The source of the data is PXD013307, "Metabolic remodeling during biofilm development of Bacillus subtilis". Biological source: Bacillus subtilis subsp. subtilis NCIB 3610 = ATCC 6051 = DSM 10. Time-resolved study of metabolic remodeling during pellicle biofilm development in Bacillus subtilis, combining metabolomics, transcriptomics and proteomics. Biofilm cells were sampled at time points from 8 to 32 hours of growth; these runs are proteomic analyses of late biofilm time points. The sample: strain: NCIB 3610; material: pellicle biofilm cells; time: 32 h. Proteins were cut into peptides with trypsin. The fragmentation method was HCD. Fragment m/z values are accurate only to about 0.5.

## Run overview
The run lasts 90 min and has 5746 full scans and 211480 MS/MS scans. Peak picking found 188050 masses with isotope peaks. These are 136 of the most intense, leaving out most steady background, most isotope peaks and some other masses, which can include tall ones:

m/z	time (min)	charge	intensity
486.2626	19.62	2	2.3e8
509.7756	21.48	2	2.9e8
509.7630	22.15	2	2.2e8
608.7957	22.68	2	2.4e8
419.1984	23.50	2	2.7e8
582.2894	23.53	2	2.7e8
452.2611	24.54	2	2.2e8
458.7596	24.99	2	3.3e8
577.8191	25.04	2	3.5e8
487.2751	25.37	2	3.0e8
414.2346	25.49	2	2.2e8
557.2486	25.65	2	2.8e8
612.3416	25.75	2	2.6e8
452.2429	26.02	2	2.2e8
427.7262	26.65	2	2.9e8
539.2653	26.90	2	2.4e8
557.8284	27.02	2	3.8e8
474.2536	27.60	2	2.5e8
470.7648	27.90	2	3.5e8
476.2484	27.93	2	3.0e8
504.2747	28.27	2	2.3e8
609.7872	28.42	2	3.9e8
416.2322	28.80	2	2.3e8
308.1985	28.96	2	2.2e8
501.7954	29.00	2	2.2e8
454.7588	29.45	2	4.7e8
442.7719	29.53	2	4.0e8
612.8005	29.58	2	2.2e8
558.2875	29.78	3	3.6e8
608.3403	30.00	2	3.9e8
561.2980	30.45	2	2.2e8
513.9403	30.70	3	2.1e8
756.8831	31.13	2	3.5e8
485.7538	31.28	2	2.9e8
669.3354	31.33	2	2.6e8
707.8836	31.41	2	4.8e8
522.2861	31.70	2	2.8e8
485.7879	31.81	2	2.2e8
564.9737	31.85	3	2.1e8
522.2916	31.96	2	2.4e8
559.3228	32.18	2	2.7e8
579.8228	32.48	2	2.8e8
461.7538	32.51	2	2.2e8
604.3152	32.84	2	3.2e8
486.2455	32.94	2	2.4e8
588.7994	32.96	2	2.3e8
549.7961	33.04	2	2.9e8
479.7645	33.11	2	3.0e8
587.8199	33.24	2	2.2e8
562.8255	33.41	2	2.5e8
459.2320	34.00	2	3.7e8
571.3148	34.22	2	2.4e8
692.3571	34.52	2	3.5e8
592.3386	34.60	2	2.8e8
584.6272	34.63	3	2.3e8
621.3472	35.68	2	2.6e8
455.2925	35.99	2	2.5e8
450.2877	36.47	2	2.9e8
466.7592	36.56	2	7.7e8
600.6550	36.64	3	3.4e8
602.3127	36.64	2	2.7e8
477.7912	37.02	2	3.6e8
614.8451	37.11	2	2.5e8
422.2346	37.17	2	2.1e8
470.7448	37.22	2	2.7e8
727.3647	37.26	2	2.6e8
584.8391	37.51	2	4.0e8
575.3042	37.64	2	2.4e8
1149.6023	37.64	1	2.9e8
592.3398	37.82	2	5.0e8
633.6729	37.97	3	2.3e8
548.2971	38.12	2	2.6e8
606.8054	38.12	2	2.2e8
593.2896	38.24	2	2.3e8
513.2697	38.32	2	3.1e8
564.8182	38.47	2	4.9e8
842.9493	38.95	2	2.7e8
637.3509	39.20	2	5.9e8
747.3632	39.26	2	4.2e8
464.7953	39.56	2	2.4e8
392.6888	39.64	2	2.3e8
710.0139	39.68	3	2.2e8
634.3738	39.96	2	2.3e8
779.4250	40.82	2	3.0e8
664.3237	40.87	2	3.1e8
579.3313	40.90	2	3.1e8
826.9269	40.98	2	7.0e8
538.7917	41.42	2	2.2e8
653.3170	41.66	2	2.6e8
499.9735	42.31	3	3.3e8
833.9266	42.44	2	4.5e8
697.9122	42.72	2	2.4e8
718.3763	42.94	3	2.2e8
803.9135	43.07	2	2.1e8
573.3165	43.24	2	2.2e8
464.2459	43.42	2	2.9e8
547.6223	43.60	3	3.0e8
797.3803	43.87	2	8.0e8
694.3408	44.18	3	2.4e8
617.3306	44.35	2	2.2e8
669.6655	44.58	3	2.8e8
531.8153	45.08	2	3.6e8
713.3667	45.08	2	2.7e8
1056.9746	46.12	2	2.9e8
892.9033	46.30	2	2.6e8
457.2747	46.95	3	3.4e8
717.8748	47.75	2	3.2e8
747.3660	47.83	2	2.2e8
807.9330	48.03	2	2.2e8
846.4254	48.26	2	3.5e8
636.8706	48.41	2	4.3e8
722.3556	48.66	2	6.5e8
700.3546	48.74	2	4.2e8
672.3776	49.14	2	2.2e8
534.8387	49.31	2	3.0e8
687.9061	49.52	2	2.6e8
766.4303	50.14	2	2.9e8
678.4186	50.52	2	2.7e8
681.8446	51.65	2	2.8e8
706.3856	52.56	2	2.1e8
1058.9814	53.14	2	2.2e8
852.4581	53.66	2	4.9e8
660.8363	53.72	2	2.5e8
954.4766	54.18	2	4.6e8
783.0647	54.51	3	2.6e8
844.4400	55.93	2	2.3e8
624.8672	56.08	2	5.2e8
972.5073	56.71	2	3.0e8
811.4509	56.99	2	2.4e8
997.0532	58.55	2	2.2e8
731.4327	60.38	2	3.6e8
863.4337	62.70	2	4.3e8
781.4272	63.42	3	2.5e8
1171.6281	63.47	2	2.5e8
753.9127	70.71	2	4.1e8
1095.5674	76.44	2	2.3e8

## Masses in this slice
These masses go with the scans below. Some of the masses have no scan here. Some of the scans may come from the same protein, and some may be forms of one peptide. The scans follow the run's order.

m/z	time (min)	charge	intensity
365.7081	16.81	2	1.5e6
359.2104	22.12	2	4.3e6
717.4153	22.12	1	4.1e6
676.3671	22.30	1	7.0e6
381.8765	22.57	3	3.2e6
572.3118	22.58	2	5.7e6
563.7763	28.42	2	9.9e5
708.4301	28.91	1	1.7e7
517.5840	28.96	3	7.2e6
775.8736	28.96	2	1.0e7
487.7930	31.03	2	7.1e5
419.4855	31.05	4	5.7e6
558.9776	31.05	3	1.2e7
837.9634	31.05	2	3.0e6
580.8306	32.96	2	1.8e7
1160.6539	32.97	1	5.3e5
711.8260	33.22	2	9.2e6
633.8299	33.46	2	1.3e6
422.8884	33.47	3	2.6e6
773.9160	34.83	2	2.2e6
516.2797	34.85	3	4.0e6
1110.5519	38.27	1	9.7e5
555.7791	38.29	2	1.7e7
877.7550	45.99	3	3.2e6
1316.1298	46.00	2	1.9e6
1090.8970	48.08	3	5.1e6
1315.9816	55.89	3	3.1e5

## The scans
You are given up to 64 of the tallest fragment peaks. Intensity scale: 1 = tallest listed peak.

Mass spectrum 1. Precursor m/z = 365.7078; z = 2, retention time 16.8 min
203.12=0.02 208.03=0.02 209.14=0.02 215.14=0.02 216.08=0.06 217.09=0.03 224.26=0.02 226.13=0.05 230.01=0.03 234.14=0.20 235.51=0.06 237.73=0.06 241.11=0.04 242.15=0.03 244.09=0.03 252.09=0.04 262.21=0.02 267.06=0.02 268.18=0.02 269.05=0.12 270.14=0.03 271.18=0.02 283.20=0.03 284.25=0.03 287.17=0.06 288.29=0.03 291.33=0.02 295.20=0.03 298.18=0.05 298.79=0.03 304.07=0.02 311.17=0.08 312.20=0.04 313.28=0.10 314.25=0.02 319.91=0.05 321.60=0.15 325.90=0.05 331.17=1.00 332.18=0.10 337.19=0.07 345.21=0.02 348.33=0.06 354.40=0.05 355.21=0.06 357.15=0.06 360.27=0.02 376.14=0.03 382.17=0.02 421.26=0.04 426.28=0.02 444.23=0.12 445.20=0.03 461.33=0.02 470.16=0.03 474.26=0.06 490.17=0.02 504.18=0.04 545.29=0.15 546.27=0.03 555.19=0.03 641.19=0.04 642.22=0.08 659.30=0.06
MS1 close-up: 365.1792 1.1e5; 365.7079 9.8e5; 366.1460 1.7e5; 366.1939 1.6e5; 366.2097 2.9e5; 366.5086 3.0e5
Peaks accounted for:
mz,ion
234.14,y2
331.17,y3
444.23,y4
545.29,y5
659.30,y6
287.17,b3
216.08,y2-H2O
426.28,y4-H2O
642.22,y6-NH3
269.05,b3-H2O
382.17,b4-H2O
445.20,y4+i
546.27,y5+i
Candidates: {"ANTLPSK": "90%"}
Protein: Putative efflux system component YknX (yknX, O31710)

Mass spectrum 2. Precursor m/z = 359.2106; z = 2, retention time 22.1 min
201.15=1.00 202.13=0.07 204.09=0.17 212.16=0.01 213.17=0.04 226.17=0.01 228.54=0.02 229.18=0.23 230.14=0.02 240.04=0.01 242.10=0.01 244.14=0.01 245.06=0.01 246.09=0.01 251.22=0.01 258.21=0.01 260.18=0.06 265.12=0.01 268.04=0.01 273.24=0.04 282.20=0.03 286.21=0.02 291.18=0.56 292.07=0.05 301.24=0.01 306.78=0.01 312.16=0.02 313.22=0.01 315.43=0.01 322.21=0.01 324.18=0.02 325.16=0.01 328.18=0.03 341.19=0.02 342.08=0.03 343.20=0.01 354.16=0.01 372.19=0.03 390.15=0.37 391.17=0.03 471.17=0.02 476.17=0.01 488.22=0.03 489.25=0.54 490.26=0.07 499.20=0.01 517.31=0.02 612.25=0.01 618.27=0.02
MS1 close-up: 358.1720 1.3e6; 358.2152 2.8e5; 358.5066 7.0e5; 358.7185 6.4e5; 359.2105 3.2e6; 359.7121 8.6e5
Peaks accounted for:
mz,ion
204.09,y2
291.18,y3
390.15,y4
489.25,y5
229.18,b2
328.18,b3
372.19,y4-H2O
471.17,y5-H2O
201.15,a2
391.17,y4+i
490.26,y5+i
Candidates: {"DLVVSGK": "98%"}
Protein: Putative efflux system component YknX (yknX, O31710)

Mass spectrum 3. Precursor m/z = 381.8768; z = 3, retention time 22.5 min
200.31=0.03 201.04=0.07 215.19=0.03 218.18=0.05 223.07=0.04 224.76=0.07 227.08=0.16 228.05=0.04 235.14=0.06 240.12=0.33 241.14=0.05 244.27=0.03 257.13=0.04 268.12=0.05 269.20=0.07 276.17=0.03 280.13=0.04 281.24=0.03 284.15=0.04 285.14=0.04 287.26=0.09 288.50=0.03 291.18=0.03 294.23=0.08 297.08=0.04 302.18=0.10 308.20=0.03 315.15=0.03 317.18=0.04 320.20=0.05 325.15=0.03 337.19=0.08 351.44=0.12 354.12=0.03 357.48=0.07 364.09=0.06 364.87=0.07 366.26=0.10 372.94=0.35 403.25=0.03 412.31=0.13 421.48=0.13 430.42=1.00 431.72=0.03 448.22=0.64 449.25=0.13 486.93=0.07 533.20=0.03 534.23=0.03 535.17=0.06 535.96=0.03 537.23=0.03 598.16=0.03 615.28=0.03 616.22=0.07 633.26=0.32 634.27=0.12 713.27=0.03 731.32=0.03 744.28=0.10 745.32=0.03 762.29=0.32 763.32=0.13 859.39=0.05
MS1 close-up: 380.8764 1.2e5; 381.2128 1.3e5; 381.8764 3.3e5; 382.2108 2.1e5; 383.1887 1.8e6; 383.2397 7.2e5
Peaks accounted for:
mz,ion
294.23,y2
351.44,y3
448.22,y4
633.26,y6
317.18,y6(2+)
762.29,y7
859.39,y8
430.42,y8(2+)
287.26,y8(3+)
486.93,y9(2+)
744.28,y7-H2O
421.48,y8-H2O(2+)
257.13,a3
449.25,y4+i
634.27,y6+i
745.32,y7-H2O+i
763.32,y7+i
Candidates: {"GNLPEGKPGFK": "99%"}
Protein: Putative efflux system component YknX (yknX, O31710)

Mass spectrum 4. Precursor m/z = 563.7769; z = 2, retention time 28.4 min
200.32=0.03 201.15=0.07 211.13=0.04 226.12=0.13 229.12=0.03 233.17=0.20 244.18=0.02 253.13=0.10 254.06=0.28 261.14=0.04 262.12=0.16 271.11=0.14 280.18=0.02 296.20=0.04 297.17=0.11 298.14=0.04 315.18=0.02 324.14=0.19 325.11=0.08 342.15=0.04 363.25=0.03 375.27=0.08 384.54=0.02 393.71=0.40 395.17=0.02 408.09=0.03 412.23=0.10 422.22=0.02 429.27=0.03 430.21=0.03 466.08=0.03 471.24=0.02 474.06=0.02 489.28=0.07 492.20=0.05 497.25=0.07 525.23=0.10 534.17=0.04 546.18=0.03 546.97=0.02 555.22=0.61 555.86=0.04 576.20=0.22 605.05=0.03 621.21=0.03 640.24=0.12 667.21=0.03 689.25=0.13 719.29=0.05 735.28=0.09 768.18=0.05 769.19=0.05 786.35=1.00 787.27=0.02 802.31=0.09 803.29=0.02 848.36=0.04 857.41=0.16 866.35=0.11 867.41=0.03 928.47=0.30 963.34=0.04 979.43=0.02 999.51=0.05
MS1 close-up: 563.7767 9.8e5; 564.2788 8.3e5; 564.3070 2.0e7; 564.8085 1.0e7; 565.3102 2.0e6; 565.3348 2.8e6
Peaks accounted for:
mz,ion
262.12,y2
363.25,y3
492.20,y4
719.29,y6
866.35,y7
979.43,y8
261.14,b2
408.09,b3
963.34,b8-NH3
233.17,a2
555.22,precursor-H2O(2+)
867.41,y7+i
Candidates: {"FIM(ox)NIETDK": "99%"}
Protein: Putative efflux system component YknX (yknX, O31710)

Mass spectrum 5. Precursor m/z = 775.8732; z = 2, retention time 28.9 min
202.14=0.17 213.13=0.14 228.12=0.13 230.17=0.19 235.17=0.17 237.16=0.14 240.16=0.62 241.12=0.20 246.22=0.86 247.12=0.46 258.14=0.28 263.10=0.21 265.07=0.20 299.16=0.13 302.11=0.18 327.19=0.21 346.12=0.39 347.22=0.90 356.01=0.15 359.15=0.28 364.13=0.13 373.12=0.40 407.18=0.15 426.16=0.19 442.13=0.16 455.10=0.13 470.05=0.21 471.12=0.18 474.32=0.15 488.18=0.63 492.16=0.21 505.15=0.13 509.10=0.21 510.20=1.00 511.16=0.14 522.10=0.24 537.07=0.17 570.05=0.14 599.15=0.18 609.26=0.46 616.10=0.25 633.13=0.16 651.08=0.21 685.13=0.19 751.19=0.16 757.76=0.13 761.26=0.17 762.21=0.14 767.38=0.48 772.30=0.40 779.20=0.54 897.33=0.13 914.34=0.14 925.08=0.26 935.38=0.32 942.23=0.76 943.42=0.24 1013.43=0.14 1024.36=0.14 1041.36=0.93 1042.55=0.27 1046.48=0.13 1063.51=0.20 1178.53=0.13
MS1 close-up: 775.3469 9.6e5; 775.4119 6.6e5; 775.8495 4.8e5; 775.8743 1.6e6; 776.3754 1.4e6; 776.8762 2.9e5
Peaks accounted for:
mz,ion
246.22,y2
347.22,y3
510.20,y4
609.26,y5
772.30,y6
935.38,y7
1063.51,y8
1178.53,y9
258.14,b2
373.12,b3
488.18,b4
616.10,b5
779.20,b6
942.23,b7
1041.36,b8
228.12,y2-H2O
492.16,y4-H2O
1046.48,y8-NH3
356.01,b3-NH3
470.05,b4-H2O
599.15,b5-NH3
761.26,b6-H2O
1024.36,b8-NH3
914.34,a7
511.16,y4+i
943.42,b7+i
1042.55,b8+i
Candidates: {"KEDDQYYVYTVK": "99%"}
Protein: Putative efflux system component YknX (yknX, O31710)

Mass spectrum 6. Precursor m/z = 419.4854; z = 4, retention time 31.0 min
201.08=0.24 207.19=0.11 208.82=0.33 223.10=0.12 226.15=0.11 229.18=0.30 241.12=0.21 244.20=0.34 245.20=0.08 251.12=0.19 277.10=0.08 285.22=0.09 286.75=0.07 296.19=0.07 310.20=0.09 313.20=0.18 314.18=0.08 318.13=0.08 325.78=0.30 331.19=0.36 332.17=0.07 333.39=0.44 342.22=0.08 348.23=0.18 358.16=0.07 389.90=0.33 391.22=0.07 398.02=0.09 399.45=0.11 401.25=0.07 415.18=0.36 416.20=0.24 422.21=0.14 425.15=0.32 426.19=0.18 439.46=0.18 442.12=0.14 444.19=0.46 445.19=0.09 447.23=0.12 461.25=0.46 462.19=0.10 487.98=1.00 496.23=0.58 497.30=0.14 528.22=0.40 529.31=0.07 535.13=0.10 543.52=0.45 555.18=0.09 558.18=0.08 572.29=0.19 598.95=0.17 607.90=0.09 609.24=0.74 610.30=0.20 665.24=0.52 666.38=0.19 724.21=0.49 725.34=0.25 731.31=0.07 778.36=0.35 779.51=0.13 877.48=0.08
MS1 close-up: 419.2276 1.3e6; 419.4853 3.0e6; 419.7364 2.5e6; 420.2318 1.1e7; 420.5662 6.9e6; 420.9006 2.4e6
Peaks accounted for:
mz,ion
244.20,y2
358.16,y3
415.18,y4
528.22,y5
665.24,y6
333.39,y6(2+)
778.36,y7
389.90,y7(2+)
877.48,y8
439.46,y8(2+)
487.98,y9(2+)
325.78,y9(3+)
331.19,b3
444.19,b4
572.29,b5
286.75,b5(2+)
226.15,y2-H2O
313.20,b3-H2O
555.18,b5-NH3
445.19,b4+i
529.31,y5+i
666.38,y6+i
779.51,y7+i
Candidates: {"KSDIQEPVIHIGNPK": "99%"}
Protein: Putative efflux system component YknX (yknX, O31710)

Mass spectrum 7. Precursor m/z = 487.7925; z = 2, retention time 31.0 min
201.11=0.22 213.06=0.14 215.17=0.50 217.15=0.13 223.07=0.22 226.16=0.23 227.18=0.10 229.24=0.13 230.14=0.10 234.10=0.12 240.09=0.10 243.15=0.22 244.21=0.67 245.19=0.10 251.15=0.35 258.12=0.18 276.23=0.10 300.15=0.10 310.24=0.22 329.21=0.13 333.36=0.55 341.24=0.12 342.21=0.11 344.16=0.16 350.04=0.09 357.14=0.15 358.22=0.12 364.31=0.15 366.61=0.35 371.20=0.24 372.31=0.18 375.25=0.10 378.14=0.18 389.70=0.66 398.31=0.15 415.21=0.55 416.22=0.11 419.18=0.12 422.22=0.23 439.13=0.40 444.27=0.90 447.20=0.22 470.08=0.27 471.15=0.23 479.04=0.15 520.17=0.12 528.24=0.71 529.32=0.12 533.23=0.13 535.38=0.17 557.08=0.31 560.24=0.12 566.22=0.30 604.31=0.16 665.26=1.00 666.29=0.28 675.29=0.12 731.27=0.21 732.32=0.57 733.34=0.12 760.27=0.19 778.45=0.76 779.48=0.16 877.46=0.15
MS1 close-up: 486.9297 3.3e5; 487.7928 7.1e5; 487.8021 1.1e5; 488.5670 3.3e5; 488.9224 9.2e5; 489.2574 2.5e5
Against scan 6, this peptide measures about 700.34 Da lighter. The two peak together, so the shorter may have broken off the longer in the ion source. Shared peaks include that scan's y4, y5, y6, y6(2+), y7, y7(2+), y8 and y8(2+).
Peaks accounted for:
mz,ion
244.21,y2
415.21,y4
528.24,y5
665.26,y6
333.36,y6(2+)
778.45,y7
389.70,y7(2+)
877.46,y8
439.13,y8(2+)
310.24,b3
447.20,b4
560.24,b5
731.27,b7
226.16,y2-H2O
479.04,precursor-H2O(2+)
416.22,y4+i
529.32,y5+i
666.29,y6+i
779.48,y7+i
Candidates: {"PVIHIGNPK": "99%"}
Protein: Putative efflux system component YknX (yknX, O31710)

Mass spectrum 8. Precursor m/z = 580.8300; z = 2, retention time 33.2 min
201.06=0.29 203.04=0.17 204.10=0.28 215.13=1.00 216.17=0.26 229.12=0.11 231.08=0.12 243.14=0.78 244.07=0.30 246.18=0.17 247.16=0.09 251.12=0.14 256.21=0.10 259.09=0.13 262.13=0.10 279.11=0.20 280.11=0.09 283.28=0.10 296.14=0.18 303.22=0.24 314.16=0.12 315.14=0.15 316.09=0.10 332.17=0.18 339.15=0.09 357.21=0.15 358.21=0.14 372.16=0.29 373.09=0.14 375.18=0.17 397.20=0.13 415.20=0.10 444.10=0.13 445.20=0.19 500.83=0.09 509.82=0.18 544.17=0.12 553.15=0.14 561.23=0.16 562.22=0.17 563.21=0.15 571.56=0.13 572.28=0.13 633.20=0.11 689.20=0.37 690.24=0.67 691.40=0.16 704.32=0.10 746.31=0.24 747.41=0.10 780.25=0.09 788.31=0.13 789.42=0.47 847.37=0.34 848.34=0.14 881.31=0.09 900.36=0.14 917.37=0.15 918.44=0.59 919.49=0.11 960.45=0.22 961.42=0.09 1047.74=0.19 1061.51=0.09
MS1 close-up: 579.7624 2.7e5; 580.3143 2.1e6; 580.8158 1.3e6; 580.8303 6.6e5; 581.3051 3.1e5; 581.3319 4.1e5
Peaks accounted for:
mz,ion
204.10,y2
332.17,y3
445.20,y4
544.17,y5
746.31,y7
847.37,y8
960.45,y9
1061.51,y10
201.06,b2
314.16,b3
415.20,b4
315.14,y3-NH3
296.14,b3-H2O
397.20,b4-H2O
747.41,y7+i
848.34,y8+i
961.42,y9+i
Candidates: {"VTLTSDVIQGK": "99%"}
Protein: Putative efflux system component YknX (yknX, O31710)

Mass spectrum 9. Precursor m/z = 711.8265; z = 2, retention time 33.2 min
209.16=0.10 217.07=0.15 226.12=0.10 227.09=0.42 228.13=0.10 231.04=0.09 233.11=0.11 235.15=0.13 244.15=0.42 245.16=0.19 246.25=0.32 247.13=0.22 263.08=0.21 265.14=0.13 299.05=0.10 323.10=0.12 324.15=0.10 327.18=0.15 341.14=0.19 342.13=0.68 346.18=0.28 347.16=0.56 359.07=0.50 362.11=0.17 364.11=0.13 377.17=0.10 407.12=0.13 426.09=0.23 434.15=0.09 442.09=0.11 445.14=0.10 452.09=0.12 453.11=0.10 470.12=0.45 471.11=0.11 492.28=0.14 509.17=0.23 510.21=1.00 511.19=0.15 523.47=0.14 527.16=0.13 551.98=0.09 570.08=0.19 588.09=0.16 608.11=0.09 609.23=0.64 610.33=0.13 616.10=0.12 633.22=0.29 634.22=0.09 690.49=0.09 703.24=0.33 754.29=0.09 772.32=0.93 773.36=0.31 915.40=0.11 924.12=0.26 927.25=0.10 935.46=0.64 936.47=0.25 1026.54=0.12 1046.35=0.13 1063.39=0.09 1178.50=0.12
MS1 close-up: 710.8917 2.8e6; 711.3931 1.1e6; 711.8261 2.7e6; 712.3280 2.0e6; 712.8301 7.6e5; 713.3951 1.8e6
Against scan 5, this peptide measures about 128.09 Da lighter. The peaks in common include scan 5's y2, y3, y4, y5, y6, y7, y8 and y9.
Peaks accounted for:
mz,ion
246.25,y2
347.16,y3
510.21,y4
609.23,y5
772.32,y6
935.46,y7
1063.39,y8
1178.50,y9
227.09,b2-H2O
342.13,b3-H2O
470.12,b4-H2O
633.22,b5-H2O
217.07,a2
703.24,precursor-H2O(2+)
511.19,y4+i
610.33,y5+i
634.22,b5-H2O+i
773.36,y6+i
936.47,y7+i
Candidates: {"EDDQYYVYTVK": "99%"}
Protein: Putative efflux system component YknX (yknX, O31710)

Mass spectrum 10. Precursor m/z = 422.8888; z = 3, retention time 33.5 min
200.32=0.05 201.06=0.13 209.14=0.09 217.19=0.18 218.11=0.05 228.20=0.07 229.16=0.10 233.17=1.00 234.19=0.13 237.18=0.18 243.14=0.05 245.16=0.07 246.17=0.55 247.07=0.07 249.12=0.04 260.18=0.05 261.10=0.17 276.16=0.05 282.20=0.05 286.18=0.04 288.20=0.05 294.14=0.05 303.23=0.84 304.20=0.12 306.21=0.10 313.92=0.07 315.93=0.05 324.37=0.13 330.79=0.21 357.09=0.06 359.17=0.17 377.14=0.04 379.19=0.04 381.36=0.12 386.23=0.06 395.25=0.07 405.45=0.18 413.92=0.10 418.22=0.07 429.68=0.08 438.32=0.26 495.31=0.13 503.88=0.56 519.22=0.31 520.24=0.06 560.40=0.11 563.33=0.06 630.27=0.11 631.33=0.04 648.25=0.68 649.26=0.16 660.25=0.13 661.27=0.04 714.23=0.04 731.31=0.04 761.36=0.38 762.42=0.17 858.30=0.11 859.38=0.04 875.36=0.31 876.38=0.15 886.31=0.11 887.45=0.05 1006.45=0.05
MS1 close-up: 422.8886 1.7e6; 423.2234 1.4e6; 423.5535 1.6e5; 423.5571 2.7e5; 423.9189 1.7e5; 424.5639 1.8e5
Peaks accounted for:
mz,ion
303.23,y2
418.22,y3
519.22,y4
260.18,y4(2+)
648.25,y5
761.36,y6
381.36,y6(2+)
875.36,y7
438.32,y7(2+)
1006.45,y8
503.88,y8(2+)
560.40,y9(2+)
261.10,b2
286.18,y2-NH3
630.27,y5-H2O
243.14,b2-H2O
731.31,b6-NH3
233.17,a2
429.68,y7-NH3(2+) or y7-H2O(2+)
520.24,y4+i
631.33,y5-H2O+i
649.26,y5+i
762.42,y6+i
876.38,y7+i
Candidates: {"FIMNIETDKR": "99%"}
Protein: Putative efflux system component YknX (yknX, O31710)

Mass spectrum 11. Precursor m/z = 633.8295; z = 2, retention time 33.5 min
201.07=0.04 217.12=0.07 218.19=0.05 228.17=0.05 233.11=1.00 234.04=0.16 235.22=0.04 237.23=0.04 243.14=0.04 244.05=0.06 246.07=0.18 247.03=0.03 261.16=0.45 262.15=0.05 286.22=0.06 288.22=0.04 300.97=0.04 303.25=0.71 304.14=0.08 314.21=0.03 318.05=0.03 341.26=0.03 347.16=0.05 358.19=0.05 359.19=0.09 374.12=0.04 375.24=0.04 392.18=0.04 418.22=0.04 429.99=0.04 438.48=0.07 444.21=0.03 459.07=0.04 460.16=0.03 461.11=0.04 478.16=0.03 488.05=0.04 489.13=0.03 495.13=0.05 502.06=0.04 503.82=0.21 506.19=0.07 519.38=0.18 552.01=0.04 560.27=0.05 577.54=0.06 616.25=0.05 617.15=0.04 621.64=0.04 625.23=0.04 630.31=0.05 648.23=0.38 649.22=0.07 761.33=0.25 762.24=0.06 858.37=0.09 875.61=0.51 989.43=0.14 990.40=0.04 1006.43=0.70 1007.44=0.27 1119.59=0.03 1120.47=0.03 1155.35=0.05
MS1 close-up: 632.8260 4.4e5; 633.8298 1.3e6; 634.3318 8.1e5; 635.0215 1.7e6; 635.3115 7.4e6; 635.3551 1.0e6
Same neutral mass as scan 10, in a different charge state and at about the same time. Recurring here: that scan's y2, y3, y4, y5, y6, y7, y8 and y8(2+).
Peaks accounted for:
mz,ion
303.25,y2
418.22,y3
519.38,y4
648.23,y5
761.33,y6
875.61,y7
1006.43,y8
503.82,y8(2+)
1119.59,y9
261.16,b2
392.18,b3
506.19,b4
286.22,y2-NH3
630.31,y5-H2O
858.37,y7-NH3
989.43,y8-NH3
243.14,b2-H2O
374.12,b3-H2O
233.11,a2
478.16,a4
649.22,y5+i
762.24,y6+i
990.40,y8-NH3+i
1007.44,y8+i
1120.47,y9+i
Candidates: {"FIMNIETDKR": "99%"}
Protein: Putative efflux system component YknX (yknX, O31710)

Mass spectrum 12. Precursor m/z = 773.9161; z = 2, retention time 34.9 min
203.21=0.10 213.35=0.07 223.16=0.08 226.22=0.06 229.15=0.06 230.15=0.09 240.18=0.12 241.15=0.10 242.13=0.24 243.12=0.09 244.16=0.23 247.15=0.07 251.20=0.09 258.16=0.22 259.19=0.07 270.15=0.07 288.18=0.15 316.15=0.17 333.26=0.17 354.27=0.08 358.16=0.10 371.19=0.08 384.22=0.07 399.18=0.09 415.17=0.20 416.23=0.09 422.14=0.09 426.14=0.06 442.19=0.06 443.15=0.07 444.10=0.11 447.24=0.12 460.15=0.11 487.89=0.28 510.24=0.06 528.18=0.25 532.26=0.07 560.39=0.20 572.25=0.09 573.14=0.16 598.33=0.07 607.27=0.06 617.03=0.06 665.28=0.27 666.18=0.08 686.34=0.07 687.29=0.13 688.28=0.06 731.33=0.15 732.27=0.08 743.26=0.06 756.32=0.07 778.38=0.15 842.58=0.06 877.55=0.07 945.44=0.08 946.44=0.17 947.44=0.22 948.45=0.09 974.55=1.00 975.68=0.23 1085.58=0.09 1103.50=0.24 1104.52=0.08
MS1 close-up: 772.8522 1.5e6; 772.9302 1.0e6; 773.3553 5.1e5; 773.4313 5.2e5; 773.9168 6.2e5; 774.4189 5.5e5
Against scan 6, this peptide measures about 128.09 Da lighter. Recurring here: that scan's y2, y3, y4, y5, y6, y7, y8 and y9(2+). Moved by the same mass: scan 6's b4 to 316.15 (b3 here), b5 to 444.10 (b4 here).
Peaks accounted for:
mz,ion
244.16,y2
358.16,y3
415.17,y4
528.18,y5
665.28,y6
778.38,y7
877.55,y8
974.55,y9
487.89,y9(2+)
1103.50,y10
316.15,b3
444.10,b4
573.14,b5
226.22,y2-H2O
1085.58,y10-H2O
607.27,y11-H2O(2+)
426.14,b4-H2O
288.18,a3
666.18,y6+i
975.68,y9+i
1104.52,y10+i
Candidates: {"SDIQEPVIHIGNPK": "99%"}
Protein: Putative efflux system component YknX (yknX, O31710)

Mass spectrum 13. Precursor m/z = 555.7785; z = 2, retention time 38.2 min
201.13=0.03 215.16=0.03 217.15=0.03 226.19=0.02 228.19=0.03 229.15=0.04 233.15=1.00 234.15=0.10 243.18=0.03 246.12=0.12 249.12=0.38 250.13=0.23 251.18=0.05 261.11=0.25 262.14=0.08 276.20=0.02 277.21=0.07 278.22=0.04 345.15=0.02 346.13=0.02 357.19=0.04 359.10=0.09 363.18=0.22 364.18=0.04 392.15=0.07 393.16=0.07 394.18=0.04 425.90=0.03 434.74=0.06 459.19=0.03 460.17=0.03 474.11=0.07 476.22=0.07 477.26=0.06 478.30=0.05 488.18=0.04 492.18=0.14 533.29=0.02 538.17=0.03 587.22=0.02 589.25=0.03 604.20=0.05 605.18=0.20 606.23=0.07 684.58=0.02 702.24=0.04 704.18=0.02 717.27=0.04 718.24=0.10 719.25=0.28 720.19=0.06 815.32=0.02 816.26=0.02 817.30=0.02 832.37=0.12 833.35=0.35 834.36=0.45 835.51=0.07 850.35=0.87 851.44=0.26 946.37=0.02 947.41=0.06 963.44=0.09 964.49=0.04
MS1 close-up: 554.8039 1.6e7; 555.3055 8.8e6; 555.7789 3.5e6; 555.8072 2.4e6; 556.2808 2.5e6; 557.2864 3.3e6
Relative to scan 4, the neutral mass is about 16.00 Da lighter. Shared peaks include scan 4's b2, y2, y3, y4 and y6. Moved by the same mass: scan 4's b3 to 392.15, y7 to 850.35, y8 to 963.44.
Peaks accounted for:
mz,ion
262.14,y2
363.18,y3
492.18,y4
605.18,y5
719.25,y6
850.35,y7
963.44,y8
261.11,b2
392.15,b3
345.15,y3-H2O
587.22,y5-H2O
702.24,y6-NH3
833.35,y7-NH3
243.18,b2-H2O
488.18,b4-H2O
947.41,b8-NH3
233.15,a2
832.37,b7-NH3 or y7-H2O
606.23,y5+i
720.19,y6+i
851.44,y7+i
Candidates: {"FIMNIETDK": "99%"}
Protein: Putative efflux system component YknX (yknX, O31710)

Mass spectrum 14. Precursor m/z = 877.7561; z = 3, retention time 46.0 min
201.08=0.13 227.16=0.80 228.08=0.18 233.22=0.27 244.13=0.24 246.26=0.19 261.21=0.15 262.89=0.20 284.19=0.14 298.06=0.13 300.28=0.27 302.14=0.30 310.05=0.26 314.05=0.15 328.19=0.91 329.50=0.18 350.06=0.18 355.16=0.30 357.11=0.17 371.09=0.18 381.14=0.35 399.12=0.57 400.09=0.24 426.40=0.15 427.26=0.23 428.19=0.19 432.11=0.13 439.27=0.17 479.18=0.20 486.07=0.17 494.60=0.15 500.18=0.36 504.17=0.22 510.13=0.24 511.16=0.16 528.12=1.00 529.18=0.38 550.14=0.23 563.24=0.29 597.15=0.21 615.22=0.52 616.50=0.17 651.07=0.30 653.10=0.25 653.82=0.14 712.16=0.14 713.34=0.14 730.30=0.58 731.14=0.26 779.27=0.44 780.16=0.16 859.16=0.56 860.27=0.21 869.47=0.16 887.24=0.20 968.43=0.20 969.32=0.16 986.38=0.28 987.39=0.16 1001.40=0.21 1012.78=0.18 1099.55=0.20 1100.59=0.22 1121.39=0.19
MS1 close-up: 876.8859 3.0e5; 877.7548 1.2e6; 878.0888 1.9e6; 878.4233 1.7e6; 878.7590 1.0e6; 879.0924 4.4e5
Peaks accounted for:
mz,ion
246.26,y2
563.24,y5
779.27,y7
1121.39,y10
887.24,b8
986.38,b9
1099.55,b10
357.11,y3-H2O
968.43,b18-H2O(2+) or b9-H2O
780.16,y7+i
987.39,b9+i
Candidates: {"EGLTQDDQVILNPSDQVTDGMEVK": "99%"}
Protein: Putative efflux system component YknX (yknX, O31710)

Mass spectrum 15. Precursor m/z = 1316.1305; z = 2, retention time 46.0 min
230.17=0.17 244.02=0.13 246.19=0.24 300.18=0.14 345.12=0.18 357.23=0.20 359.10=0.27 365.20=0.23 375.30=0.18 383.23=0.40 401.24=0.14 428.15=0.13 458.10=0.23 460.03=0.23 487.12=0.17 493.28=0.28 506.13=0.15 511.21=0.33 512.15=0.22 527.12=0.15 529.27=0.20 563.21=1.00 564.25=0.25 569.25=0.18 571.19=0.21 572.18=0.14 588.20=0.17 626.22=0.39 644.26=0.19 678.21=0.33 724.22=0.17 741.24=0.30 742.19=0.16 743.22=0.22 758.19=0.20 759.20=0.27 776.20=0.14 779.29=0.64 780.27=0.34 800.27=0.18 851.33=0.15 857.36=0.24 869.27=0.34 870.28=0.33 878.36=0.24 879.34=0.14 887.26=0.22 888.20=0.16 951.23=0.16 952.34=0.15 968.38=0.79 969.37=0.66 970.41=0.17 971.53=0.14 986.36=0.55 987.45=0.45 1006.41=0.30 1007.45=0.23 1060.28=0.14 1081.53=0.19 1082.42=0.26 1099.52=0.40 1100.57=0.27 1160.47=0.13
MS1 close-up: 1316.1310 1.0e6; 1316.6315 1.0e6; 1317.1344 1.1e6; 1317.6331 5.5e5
The same neutral mass as scan 14, at another charge and at about the same time. Shared peaks include scan 14's b8, b9, b10, y2, y5 and y7.
Peaks accounted for:
mz,ion
246.19,y2
375.30,y3
506.13,y4
563.21,y5
678.21,y6
779.29,y7
878.36,y8
1006.41,y9
300.18,b3
401.24,b4
529.27,b5
644.26,b6
759.20,b7
887.26,b8
986.36,b9
1099.52,b10
511.21,b5-H2O
626.22,b6-H2O
741.24,b7-H2O
869.27,b8-H2O
968.38,b9-H2O
1081.53,b10-H2O
1082.42,b10-NH3
564.25,y5+i
780.27,y7+i
879.34,y8+i
888.20,b8+i
1007.45,y9+i
1100.57,b10+i
Candidates: {"EGLTQDDQVILNPSDQVTDGMEVK": "99%"}
Protein: Putative efflux system component YknX (yknX, O31710)

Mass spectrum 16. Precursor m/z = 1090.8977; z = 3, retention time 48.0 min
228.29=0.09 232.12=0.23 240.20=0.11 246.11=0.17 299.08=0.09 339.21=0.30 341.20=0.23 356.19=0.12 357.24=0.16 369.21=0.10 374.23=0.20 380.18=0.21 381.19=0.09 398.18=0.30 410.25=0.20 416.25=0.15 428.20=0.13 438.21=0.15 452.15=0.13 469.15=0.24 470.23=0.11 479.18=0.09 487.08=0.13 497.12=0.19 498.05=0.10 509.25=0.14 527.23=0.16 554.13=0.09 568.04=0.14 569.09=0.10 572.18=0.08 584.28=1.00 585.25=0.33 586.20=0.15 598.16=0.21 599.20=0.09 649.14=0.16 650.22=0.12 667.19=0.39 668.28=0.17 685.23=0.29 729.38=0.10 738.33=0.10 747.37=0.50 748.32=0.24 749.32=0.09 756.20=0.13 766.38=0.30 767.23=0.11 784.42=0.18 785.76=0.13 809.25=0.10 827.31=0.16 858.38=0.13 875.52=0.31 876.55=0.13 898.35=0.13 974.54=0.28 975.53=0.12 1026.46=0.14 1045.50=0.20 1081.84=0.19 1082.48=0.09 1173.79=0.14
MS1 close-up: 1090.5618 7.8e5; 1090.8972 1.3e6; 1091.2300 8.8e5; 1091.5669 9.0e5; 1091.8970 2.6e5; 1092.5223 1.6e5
Peaks accounted for:
mz,ion
246.11,y2
374.23,y3
584.28,y5
747.37,y6
875.52,y7
438.21,y7(2+)
974.54,y8
1045.50,y9
416.25,b5
572.18,b7
685.23,b8
784.42,b9
356.19,y3-H2O
729.38,y6-H2O
858.38,y7-NH3
398.18,b5-H2O
766.38,b9-H2O
585.25,y5+i
748.32,y6+i
767.23,b9-H2O+i
876.55,y7+i
975.53,y8+i
Candidates: {"GTVSAVGLVPDQQESAAAQGTEQAVQYPLQVK as its M+1 isotope": "90%"}
Protein: Putative efflux system component YknX (yknX, O31710)

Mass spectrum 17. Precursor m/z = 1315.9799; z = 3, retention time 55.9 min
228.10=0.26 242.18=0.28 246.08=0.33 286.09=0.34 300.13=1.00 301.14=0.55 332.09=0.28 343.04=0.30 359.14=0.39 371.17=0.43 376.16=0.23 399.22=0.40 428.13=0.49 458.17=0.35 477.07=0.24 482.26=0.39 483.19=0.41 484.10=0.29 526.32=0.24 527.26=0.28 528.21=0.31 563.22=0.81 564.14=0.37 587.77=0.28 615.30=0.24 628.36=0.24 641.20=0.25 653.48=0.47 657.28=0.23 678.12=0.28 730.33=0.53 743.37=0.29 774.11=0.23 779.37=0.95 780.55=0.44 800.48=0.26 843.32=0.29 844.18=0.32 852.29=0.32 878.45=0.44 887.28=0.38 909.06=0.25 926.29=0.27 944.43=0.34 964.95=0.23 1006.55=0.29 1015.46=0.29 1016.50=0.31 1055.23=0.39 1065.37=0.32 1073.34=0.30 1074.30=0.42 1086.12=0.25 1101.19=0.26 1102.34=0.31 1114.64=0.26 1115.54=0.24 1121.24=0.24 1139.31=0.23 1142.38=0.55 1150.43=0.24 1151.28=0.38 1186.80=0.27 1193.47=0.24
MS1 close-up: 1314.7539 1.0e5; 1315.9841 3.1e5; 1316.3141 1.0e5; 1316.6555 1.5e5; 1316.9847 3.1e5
Peaks accounted for:
mz,ion
246.08,y2
563.22,y5
779.37,y7
878.45,y8
1006.55,y9
653.48,y12(2+)
300.13,b3
399.22,b4
615.30,b6
730.33,b7
843.32,b8
944.43,b9
1101.19,b20(2+)
1150.43,b21(2+)
228.10,y2-H2O
482.26,b5-H2O
564.14,y5+i
780.55,y7+i
Candidates: {"IGEVTDDLTEIKEGLTQDDQVILNPSDQVTDGMEVK as its M+1 isotope": "90%", "IGEVTDDLTEIKEGLTQDDQVILN(deam)PSDQVTDGMEVK": "5%"}
The 1 Da shift has two readings: isotope or deamidation.
Protein: Putative efflux system component YknX (yknX, O31710)

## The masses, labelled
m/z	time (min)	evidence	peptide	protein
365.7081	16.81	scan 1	ANTLPSK	yknX
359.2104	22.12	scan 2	DLVVSGK	yknX
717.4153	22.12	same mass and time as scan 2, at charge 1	DLVVSGK	yknX
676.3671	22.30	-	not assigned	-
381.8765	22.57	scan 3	GNLPEGKPGFK	yknX
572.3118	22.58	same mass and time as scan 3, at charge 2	GNLPEGKPGFK	yknX
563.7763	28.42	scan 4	FIM(ox)NIETDK	yknX
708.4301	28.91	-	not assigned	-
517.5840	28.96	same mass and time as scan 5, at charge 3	KEDDQYYVYTVK	yknX
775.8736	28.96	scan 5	KEDDQYYVYTVK	yknX
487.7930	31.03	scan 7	PVIHIGNPK	yknX
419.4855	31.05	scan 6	KSDIQEPVIHIGNPK	yknX
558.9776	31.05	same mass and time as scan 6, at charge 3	KSDIQEPVIHIGNPK	yknX
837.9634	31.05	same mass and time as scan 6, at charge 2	KSDIQEPVIHIGNPK	yknX
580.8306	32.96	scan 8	VTLTSDVIQGK	yknX
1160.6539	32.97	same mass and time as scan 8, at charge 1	VTLTSDVIQGK	yknX
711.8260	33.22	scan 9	EDDQYYVYTVK	yknX
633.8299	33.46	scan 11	FIMNIETDKR	yknX
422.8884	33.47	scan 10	FIMNIETDKR	yknX
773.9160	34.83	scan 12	SDIQEPVIHIGNPK	yknX
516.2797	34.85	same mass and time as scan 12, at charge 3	SDIQEPVIHIGNPK	yknX
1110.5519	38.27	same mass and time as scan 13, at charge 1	FIMNIETDK	yknX
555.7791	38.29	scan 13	FIMNIETDK	yknX
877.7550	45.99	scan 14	EGLTQDDQVILNPSDQVTDGMEVK	yknX
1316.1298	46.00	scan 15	EGLTQDDQVILNPSDQVTDGMEVK	yknX
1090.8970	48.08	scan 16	GTVSAVGLVPDQQESAAAQGTEQAVQYPLQVK as its M+1 isotope	yknX
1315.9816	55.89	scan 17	IGEVTDDLTEIKEGLTQDDQVILNPSDQVTDGMEVK as its M+1 isotope	yknX

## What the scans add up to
- Scans 1, 2, 3, 4, 5, 6, 7, 8, 9, 10, 11, 12, 13, 14, 15, 16 and 17: 14 peptides of Putative efflux system component YknX (yknX, O31710). These scans cover residues 203-224, 239-249, 253-284, 287-307, 309-315, 319-330 and 341-376 of its 377 residues.